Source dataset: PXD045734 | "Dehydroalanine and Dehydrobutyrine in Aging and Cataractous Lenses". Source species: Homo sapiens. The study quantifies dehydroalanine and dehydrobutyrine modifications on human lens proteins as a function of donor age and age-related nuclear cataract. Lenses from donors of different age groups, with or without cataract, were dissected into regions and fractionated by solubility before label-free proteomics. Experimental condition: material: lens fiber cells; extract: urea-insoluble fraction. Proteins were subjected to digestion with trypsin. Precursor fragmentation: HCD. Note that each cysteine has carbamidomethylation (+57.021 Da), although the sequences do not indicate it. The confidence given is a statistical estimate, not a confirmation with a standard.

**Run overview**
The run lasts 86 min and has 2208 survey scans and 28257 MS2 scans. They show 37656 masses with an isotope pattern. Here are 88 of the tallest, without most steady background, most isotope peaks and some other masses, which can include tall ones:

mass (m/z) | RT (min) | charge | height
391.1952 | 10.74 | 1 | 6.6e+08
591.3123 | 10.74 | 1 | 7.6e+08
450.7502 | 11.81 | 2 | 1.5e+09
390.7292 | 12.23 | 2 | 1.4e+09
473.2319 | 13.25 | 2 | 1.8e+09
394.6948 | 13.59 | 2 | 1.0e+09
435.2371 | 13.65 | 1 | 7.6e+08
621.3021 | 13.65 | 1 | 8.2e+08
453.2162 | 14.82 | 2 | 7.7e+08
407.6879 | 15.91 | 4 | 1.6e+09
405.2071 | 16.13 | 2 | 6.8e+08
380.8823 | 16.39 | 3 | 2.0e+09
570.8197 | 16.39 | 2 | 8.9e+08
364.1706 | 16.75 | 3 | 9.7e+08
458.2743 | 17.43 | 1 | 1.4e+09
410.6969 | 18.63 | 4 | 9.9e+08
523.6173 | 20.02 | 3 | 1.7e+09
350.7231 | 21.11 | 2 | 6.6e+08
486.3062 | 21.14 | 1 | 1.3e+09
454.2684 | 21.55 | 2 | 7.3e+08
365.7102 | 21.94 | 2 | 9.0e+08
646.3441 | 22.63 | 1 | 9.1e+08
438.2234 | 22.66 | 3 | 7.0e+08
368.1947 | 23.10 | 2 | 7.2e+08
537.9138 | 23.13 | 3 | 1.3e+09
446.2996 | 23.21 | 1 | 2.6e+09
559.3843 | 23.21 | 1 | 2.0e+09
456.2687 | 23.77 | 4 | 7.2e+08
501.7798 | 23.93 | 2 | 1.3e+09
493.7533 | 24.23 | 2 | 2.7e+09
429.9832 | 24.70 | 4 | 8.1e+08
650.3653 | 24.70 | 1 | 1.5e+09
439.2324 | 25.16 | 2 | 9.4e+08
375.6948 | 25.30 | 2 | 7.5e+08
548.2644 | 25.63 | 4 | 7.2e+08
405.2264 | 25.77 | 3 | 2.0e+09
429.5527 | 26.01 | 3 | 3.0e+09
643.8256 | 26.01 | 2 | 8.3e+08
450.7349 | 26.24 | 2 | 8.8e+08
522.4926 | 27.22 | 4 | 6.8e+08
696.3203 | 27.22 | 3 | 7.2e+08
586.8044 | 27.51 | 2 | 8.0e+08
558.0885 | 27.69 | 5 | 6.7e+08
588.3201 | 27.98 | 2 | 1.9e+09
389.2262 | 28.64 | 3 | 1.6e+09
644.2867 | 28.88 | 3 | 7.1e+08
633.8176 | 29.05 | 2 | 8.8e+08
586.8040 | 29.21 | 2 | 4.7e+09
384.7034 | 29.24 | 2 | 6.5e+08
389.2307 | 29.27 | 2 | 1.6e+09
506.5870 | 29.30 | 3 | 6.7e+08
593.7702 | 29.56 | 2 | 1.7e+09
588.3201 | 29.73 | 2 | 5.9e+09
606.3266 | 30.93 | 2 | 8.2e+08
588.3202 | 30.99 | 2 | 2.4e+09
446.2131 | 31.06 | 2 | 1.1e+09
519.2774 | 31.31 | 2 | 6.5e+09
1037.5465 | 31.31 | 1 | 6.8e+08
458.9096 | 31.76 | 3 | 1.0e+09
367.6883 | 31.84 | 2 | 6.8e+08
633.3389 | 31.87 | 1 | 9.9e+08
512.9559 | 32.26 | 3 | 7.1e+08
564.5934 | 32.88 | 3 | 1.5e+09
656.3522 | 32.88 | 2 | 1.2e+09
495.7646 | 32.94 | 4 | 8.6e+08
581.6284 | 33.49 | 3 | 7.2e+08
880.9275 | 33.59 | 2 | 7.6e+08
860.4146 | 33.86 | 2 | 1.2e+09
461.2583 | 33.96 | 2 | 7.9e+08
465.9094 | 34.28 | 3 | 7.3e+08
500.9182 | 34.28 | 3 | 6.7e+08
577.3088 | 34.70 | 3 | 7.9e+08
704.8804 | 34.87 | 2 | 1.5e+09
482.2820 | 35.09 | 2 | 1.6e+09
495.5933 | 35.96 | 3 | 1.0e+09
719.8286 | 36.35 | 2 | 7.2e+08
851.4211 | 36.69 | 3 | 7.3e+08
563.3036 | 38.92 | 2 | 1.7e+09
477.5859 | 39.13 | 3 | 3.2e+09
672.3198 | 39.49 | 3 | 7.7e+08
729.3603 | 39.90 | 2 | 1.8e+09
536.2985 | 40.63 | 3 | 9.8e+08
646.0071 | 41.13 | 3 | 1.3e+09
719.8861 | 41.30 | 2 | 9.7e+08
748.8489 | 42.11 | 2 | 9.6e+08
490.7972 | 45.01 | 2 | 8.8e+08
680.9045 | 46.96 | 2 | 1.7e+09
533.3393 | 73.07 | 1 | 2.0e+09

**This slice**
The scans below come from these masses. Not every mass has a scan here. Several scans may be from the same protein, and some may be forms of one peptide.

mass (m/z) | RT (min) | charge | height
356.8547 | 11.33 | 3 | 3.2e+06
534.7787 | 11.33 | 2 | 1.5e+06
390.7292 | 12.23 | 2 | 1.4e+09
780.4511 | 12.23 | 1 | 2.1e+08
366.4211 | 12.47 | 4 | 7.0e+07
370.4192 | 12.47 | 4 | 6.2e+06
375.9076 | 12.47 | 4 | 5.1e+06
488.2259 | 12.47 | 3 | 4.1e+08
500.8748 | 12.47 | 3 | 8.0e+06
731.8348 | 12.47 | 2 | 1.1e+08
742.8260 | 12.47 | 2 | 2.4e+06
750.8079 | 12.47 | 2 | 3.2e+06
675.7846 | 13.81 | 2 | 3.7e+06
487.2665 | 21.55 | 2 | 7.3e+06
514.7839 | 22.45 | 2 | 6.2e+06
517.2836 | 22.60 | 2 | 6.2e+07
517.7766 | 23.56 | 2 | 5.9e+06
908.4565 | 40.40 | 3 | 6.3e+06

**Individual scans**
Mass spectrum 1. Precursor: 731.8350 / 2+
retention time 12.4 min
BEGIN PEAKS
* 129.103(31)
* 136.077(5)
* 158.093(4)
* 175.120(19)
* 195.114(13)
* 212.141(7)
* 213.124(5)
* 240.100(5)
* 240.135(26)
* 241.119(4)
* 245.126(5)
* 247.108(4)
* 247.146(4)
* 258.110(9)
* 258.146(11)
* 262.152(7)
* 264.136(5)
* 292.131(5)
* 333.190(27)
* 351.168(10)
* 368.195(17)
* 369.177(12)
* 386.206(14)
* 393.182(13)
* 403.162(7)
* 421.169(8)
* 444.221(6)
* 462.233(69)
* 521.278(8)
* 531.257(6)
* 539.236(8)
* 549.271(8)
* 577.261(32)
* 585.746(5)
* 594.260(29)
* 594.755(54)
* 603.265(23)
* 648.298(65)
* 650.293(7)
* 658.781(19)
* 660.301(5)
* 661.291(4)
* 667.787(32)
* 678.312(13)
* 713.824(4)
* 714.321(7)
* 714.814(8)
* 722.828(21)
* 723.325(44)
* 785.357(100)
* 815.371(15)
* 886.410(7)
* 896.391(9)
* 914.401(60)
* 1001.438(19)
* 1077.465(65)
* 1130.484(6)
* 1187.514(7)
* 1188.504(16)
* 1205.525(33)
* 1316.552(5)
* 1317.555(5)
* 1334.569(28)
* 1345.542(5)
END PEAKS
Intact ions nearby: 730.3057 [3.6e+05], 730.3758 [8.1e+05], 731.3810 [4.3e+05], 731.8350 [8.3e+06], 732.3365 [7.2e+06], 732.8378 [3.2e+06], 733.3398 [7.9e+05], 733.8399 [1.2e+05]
Interpreted peaks:
- 785.357: y7
- 462.233: y4
- 1077.465: y9
- 648.298: y6
- 914.401: y8
- 594.755: y10-NH3^2+
- 723.325: precursor-NH3^2+
- 1205.525: y10
- 667.787: y11^2+
- 577.261: y5
- 594.260: y10-H2O^2+
- 1334.569: y11
- 333.190: y3
- 240.135: b2-H2O
- 603.265: y10^2+
- 722.828: precursor-H2O^2+
- 175.120: y1
- 658.781: y11-H2O^2+
- 1001.438: b8
- 368.195: b3-H2O
- 1188.504: y10-NH3
- 815.371: b6
- 386.206: b3
- 678.312: b5
- 393.182: y7^2+
- 369.177: b3-NH3
- 258.146: b2
- 258.110: EQ internal
- 896.391: y8-H2O
- 539.236: y9^2+
- 521.278: a4
- 549.271: b4
- 886.410: b7
- 1187.514: y10-H2O
- 262.152: y2
- 1130.484: b9
- 444.221: y4-H2O
- 531.257: b4-H2O
- 264.136: QY-CO internal
- 136.077: imm. Y
- 1317.555: y11-H2O isotope
- 245.126: y2-NH3
- 292.131: QY internal
- 660.301: b5-H2O
- 240.100: EQ-H2O internal
- 1316.552: y11-H2O
- 241.119: b2-NH3
- 158.093: y1-NH3
- 661.291: b5-NH3
Likeliest peptide: KEQYEHADEASR, probability 0.99
From: Filensin (BFSP1, Q12934)

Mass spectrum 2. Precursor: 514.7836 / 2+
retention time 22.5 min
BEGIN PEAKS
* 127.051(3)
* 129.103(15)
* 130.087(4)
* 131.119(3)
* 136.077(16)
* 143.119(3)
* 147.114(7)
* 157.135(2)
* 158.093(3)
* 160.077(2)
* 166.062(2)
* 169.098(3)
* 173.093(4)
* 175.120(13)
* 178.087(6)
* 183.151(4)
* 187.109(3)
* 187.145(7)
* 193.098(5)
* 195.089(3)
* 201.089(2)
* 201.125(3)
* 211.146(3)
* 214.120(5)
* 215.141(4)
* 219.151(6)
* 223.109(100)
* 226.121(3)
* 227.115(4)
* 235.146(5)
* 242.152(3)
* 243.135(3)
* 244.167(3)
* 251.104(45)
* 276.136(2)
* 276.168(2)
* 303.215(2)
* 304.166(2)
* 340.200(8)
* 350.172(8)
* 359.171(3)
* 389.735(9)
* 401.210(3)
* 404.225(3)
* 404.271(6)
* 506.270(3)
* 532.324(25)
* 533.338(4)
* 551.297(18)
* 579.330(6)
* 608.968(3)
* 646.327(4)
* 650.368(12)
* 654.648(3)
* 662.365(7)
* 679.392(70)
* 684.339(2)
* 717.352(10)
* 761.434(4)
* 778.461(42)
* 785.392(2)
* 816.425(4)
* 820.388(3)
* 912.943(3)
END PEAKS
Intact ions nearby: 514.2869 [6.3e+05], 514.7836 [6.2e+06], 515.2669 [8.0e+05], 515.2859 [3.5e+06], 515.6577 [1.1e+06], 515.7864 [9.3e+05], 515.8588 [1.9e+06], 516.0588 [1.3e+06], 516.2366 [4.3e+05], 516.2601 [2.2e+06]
Interpreted peaks:
- 223.109: a2
- 679.392: y5
- 251.104: b2
- 778.461: y6
- 532.324: y4
- 136.077: imm. Y
- 129.103: y1-H2O
- 389.735: y6^2+
- 340.200: y5^2+
- 350.172: b3
- 147.114: y1
- 662.365: y5-NH3
- 761.434: y6-NH3
- 130.087: y1-NH3
- 506.270: precursor-NH3^2+
- 276.136: FQ internal
- 303.215: y2
Likeliest peptide: SYVFQTRK, probability 0.98
From: Filensin (BFSP1, Q12934)

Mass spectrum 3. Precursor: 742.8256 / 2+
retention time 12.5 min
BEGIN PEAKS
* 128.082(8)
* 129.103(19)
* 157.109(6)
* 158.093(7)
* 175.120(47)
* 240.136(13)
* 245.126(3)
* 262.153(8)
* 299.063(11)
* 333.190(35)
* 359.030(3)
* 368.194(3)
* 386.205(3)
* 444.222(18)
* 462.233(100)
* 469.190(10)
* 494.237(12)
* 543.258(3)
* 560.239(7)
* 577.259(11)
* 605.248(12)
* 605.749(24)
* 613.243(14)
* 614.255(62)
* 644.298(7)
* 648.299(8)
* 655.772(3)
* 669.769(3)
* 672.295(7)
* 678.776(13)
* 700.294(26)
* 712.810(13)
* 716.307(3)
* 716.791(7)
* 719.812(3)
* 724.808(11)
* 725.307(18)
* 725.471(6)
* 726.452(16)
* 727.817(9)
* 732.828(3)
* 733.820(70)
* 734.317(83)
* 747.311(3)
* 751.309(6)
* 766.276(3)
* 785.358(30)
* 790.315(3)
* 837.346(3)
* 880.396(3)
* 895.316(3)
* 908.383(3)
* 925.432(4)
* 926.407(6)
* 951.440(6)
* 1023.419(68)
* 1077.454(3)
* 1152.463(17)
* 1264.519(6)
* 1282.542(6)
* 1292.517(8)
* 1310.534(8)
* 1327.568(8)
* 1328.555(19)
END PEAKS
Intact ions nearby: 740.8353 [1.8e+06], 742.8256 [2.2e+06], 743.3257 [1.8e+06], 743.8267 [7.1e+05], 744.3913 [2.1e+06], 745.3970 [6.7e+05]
Interpreted peaks: no ion series assigned
Likeliest peptide: unknown

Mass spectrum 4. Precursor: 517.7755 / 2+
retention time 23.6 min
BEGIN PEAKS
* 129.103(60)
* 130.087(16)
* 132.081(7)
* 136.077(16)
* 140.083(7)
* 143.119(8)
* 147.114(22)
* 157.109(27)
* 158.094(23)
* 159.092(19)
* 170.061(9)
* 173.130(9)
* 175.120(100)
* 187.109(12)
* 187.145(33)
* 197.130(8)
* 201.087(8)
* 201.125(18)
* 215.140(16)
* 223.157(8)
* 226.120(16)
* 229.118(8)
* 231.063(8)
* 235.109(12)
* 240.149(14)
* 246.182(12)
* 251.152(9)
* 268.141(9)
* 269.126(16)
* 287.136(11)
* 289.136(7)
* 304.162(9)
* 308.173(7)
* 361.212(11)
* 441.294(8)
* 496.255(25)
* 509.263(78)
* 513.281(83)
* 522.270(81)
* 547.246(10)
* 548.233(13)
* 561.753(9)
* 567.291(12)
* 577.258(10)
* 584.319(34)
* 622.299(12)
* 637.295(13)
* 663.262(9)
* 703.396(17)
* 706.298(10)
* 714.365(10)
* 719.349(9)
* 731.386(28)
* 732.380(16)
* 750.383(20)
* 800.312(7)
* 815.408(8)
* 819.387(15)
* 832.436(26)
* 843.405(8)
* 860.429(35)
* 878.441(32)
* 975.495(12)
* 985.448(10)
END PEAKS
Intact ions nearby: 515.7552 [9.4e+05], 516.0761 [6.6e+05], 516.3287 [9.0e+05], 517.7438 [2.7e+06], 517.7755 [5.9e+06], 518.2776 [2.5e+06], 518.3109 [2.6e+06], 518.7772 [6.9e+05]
Interpreted peaks:
- 175.120: y1
- 513.281: b4
- 522.270: y4
- 509.263: precursor-NH3^2+
- 860.429: b7
- 584.319: b5
- 878.441: y7
- 731.386: b6
- 157.109: y1-H2O
- 832.436: a7
- 496.255: b4-NH3
- 158.094: y1-NH3
- 750.383: y6
- 201.125: LD-CO internal
- 703.396: a6
- 637.295: y5
- 567.291: b5-NH3
- 287.136: y2-NH3
- 714.365: b6-NH3
- 304.162: y2
- 268.141: b2-NH3
- 843.405: b7-NH3
- 229.118: LD internal
Likeliest peptide: RQLDAFQ[Deamidated]R, probability 0.99
From: Filensin (BFSP1, Q12934)

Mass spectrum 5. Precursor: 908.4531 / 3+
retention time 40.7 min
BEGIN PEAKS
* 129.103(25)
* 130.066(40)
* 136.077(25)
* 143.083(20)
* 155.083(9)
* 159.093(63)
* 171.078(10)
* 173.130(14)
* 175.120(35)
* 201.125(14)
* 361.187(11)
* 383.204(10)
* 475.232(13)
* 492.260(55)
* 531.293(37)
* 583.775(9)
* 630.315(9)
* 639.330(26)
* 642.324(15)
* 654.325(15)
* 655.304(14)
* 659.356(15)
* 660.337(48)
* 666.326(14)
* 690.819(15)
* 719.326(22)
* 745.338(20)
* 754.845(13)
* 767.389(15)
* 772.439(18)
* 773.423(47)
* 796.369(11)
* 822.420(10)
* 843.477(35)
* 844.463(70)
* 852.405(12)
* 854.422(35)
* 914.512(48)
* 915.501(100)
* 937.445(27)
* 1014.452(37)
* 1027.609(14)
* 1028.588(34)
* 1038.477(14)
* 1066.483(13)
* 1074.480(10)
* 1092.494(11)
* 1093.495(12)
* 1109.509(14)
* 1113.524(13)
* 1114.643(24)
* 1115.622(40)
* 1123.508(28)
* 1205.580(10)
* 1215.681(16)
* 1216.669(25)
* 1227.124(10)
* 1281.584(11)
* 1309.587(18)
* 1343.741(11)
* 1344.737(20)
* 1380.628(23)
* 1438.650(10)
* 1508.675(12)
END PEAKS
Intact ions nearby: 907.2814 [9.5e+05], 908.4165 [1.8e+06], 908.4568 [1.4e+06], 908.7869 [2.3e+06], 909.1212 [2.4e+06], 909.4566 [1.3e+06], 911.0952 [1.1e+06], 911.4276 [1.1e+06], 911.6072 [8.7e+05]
Interpreted peaks:
- 159.093: imm. W
- 914.512: y9
- 531.293: y5
- 843.477: y8
- 175.120: y1
- 1123.508: b11
- 937.445: b9
- 1114.643: y11
- 1380.628: b13
- 719.326: b14^2+
- 143.083: b2
- 1309.587: b12
- 772.439: y7
- 1215.681: y12
- 690.819: b13^2+
- 659.356: y6
- 654.325: b6
- 642.324: y6-NH3
- 655.304: b12^2+
- 1027.609: y10
- 666.326: PERPAD internal
- 1066.483: b10
- 754.845: b15^2+
- 1508.675: b15
- 1343.741: y14
- 361.187: y3
- 796.369: b16-H2O^2+
- 822.420: b8
- 383.204: PER internal
Likeliest peptide: AAEPERPADEGWAGATSLAALQGLGER, probability 0.99
From: Filensin (BFSP1, Q12934)

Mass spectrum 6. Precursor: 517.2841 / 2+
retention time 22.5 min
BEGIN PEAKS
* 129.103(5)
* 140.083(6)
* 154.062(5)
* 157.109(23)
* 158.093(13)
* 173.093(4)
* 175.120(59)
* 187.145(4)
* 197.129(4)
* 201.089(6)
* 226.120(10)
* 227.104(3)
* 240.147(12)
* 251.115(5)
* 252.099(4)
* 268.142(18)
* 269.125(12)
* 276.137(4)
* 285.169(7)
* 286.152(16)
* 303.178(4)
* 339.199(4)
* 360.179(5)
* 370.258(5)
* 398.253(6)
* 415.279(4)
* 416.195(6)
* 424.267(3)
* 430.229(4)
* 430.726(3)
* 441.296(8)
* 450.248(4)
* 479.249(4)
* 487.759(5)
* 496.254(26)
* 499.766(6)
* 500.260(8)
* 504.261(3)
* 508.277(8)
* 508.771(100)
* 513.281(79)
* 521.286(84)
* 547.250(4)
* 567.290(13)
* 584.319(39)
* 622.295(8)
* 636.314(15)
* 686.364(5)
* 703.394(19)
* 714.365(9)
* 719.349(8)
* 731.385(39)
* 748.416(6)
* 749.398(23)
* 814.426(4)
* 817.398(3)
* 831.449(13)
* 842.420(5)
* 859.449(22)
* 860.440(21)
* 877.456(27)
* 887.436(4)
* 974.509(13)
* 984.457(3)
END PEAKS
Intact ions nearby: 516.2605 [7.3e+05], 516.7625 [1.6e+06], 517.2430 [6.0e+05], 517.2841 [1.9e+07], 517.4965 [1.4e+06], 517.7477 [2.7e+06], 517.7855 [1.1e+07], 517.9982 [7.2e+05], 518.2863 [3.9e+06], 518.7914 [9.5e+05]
Compared with scan 4, the neutral mass is about 0.98 Da lighter. The peaks in common include scan 4's b4, b5, b6 and y1. Moved by the same mass: that scan's b7 to 859.449, y2 to 303.178, y4 to 521.286, y5 to 636.314, y6 to 749.398.
Interpreted peaks:
- 508.771: precursor-NH3^2+
- 521.286: y4
- 513.281: b4
- 175.120: y1
- 584.319: b5
- 731.385: b6
- 877.456: y7
- 496.254: b4-NH3
- 157.109: y1-H2O
- 749.398: y6
- 859.449: b7
- 703.394: a6
- 268.142: b2-NH3
- 286.152: y2-NH3
- 636.314: y5
- 831.449: a7
- 158.093: y1-NH3
- 567.290: b5-NH3
- 714.365: b6-NH3
- 508.277: precursor-H2O^2+
- 285.169: b2
- 398.253: b3
- 842.420: b7-NH3
- 370.258: a3
- 450.248: y3
- 430.229: b7^2+
- 276.137: FQ internal
- 303.178: y2
- 504.261: y4-NH3
Likeliest peptide: RQLDAFQR, probability 0.99
From: Filensin (BFSP1, Q12934)

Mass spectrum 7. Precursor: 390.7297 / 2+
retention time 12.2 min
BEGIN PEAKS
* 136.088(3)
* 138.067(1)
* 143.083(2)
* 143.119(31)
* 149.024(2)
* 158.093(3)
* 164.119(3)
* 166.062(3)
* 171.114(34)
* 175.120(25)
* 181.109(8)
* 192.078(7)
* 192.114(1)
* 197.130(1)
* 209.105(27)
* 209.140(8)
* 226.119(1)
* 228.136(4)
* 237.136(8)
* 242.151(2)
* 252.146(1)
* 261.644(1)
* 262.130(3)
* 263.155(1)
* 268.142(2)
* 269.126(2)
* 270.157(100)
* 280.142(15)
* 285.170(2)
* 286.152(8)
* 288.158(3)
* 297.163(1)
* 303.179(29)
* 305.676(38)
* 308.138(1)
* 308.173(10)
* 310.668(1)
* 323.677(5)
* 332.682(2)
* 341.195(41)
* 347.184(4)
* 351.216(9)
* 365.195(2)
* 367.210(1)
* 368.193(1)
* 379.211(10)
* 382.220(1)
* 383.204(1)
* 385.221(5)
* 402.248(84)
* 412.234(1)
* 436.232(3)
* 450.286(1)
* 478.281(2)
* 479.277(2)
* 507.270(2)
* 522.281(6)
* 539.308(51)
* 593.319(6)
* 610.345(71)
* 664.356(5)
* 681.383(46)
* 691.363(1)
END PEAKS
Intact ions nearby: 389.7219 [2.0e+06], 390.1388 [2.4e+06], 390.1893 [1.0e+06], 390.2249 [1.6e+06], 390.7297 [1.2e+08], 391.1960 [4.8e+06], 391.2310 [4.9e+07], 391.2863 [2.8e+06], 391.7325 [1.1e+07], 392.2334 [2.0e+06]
Interpreted peaks:
- 270.157: y4^2+
- 402.248: y3
- 610.345: y5
- 539.308: y4
- 681.383: y6
- 341.195: y6^2+
- 305.676: y5^2+
- 171.114: b2
- 143.119: a2
- 303.179: y2
- 209.105: AH internal
- 175.120: y1
- 280.142: AAH internal
- 379.211: b4
- 308.173: AHV internal
- 351.216: a4
- 209.140: HV-CO internal
- 237.136: HV internal
- 181.109: AH-CO internal
- 286.152: y2-NH3
- 593.319: y5-NH3
- 522.281: y4-NH3
- 385.221: y3-NH3
- 664.356: y6-NH3
- 228.136: VQ internal
- 436.232: AHVQ internal
- 158.093: y1-NH3
- 143.083: AA internal
- 478.281: b5
- 242.151: b3
- 285.170: y2-H2O
- 365.195: HVQ internal
- 332.682: y6-NH3^2+
- 297.163: y5-NH3^2+
- 261.644: y4-NH3^2+
- 450.286: a5
- 382.220: precursor-NH3^2+
Likeliest peptide: VAAHVQR, probability 0.99
From: Filensin (BFSP1, Q12934)

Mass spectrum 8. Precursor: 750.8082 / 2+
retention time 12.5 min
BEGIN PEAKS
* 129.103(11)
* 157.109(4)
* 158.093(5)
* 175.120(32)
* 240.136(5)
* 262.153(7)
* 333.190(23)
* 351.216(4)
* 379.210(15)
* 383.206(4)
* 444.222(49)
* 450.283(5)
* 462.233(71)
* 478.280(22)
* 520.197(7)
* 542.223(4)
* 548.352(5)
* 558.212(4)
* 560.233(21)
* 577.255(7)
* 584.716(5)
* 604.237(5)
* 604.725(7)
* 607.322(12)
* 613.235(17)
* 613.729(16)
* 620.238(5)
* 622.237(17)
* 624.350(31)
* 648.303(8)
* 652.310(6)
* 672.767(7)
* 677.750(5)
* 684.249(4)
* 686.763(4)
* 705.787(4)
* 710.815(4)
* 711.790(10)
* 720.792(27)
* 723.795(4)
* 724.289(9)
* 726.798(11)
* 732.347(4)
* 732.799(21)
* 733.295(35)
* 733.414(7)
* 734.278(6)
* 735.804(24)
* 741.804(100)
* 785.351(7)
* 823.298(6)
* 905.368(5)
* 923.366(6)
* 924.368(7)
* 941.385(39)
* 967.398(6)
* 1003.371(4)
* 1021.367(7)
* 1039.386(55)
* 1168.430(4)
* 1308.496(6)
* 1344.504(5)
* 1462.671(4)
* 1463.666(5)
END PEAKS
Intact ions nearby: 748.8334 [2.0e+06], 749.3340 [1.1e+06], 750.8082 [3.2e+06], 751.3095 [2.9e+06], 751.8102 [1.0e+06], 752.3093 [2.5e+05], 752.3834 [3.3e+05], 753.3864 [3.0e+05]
Compared with scan 1, this peptide measures about 37.95 Da heavier. Recurring here: scan 1's y1, y2, y3, y4, y5, y6 and y7. Shifted by that mass, divided by the ion's charge: that scan's b7 to 924.368, b8 to 1039.386, b9 to 1168.430, y9^2+ to 558.212, y10^2+ to 622.237.
Interpreted peaks:
- 741.804: precursor-H2O^2+
- 462.233: y4
- 1039.386: b8
- 444.222: y4-H2O
- 175.120: y1
- 333.190: y3
- 560.233: y5-NH3
- 613.235: y10-H2O^2+
- 622.237: y10^2+
- 613.729: y10-NH3^2+
- 648.303: y6
- 1021.367: b8-H2O
- 262.153: y2
- 924.368: b7
- 785.351: y7
- 520.197: b8^2+
- 577.255: y5
- 1308.496: b11-H2O
- 158.093: y1-NH3
- 677.750: y11-H2O^2+
- 584.716: b9^2+
- 240.136: b2-H2O
- 620.238: b10^2+
- 686.763: y11^2+
- 558.212: y9^2+
- 1168.430: b9
- 157.109: y1-H2O
Likeliest peptide: KEQYEHADEASR and a calcium ion in place of two protons (+37.947 Da), position not fixed by the fragments, probability 0.90
From: Filensin (BFSP1, Q12934)

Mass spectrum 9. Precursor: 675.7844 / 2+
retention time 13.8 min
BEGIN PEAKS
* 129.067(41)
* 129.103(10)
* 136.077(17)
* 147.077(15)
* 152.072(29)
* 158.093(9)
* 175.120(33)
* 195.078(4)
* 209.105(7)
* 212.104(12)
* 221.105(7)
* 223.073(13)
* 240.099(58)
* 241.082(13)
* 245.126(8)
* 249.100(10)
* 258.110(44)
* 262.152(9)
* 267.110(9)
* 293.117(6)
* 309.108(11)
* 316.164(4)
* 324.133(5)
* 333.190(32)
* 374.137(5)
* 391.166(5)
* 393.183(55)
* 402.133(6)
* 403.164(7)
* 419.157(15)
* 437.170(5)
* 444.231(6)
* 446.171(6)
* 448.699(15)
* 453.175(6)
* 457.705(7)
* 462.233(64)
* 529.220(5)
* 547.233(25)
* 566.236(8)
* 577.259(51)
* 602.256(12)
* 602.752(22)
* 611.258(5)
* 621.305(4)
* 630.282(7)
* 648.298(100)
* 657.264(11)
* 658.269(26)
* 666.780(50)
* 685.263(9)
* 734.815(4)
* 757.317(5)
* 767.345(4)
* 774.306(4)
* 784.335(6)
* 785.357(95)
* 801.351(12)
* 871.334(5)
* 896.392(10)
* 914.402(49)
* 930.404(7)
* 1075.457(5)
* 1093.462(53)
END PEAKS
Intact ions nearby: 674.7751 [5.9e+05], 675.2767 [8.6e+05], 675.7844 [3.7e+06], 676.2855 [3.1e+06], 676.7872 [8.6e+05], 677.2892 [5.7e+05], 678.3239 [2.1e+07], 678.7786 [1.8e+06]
Interpreted peaks: no ion series assigned
Likeliest peptide: unidentified

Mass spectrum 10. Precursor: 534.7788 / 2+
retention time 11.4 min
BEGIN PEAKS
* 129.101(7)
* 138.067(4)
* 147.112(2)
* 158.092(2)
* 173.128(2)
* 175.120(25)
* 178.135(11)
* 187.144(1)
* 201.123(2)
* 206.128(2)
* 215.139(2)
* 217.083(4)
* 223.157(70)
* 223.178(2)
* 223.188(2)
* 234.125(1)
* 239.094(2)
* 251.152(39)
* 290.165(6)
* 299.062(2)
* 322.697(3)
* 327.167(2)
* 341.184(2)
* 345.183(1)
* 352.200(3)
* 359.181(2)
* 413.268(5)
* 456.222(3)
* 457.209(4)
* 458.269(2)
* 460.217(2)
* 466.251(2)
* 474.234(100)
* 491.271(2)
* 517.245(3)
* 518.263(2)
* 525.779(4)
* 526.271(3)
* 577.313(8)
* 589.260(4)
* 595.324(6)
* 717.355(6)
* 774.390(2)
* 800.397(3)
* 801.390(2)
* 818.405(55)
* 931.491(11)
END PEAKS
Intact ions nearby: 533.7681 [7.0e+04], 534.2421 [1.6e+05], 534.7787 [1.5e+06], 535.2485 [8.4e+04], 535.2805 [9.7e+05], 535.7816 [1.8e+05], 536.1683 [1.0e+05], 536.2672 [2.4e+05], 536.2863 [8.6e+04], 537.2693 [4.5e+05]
Interpreted peaks:
- 474.234: y4
- 223.157: a2
- 818.405: y7
- 251.152: b2
- 175.120: y1
- 931.491: y8
- 577.313: b5-H2O
- 595.324: b5
- 717.355: y6
- 457.209: y4-NH3
- 589.260: y5
- 456.222: y4-H2O
- 352.200: b3
- 800.397: y7-H2O
- 158.092: y1-NH3
- 215.139: IT internal
- 359.181: y6^2+
- 466.251: y8^2+
- 341.184: KDP internal
- 187.144: IT-CO internal
Likeliest peptide: HITKDPSDR, probability 0.99
From: NADH-cytochrome b5 reductase 2 (CYB5R2, Q6BCY4)

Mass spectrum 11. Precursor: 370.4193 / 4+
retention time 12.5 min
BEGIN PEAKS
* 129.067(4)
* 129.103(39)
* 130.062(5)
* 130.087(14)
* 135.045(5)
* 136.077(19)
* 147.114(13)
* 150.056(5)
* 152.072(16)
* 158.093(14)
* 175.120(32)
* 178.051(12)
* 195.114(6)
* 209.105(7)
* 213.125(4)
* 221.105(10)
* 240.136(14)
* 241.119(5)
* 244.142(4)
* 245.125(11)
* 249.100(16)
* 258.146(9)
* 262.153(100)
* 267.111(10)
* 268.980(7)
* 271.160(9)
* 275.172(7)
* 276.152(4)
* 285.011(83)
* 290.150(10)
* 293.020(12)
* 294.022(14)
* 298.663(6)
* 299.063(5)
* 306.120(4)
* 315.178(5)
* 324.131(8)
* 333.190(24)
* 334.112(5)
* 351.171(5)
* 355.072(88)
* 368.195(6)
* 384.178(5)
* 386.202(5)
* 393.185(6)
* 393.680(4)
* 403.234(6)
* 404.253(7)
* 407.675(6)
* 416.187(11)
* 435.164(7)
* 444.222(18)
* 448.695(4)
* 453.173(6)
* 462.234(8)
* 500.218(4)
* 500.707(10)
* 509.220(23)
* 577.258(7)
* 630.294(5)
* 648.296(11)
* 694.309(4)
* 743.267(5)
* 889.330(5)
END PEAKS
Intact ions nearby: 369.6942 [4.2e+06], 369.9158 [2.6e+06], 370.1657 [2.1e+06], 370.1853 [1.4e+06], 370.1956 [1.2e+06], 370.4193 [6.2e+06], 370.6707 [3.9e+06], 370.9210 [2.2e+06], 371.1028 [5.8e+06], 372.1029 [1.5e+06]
Interpreted peaks: no ion series assigned
Likeliest peptide: no reliable match

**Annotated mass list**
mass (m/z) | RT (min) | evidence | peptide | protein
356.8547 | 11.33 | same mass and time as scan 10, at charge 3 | HITKDPSDR | CYB5R2
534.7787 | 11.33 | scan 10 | HITKDPSDR | CYB5R2
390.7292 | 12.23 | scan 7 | VAAHVQR | BFSP1
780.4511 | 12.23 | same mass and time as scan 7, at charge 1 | VAAHVQR | BFSP1
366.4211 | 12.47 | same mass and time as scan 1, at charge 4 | KEQYEHADEASR | BFSP1
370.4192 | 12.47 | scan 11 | unknown | -
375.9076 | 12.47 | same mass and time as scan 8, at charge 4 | KEQYEHADEASR, carrying a calcium ion in place of two protons (+37.947 Da) at an undetermined site | BFSP1
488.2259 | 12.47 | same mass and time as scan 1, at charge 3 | KEQYEHADEASR | BFSP1
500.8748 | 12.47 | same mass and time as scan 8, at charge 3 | KEQYEHADEASR with a calcium ion in place of two protons (+37.947 Da) (unlocalised) | BFSP1
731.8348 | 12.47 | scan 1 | KEQYEHADEASR | BFSP1
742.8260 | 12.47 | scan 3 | unknown | -
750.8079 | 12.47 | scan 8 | KEQYEHADEASR, carrying a calcium ion in place of two protons (+37.947 Da) at an undetermined site | BFSP1
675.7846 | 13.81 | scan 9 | unknown | -
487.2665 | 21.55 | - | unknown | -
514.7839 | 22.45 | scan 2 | SYVFQTRK | BFSP1
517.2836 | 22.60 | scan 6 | RQLDAFQR | BFSP1
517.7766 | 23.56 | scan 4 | RQLDAFQ[Deamidated]R | BFSP1
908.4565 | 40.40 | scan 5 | AAEPERPADEGWAGATSLAALQGLGER | BFSP1

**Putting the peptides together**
- Scans 1, 2, 4, 5, 6, 7 and 8: 5 peptides of Filensin (BFSP1, Q12934). These scans cover residues 5-57 and 70-77 of its 665 residues.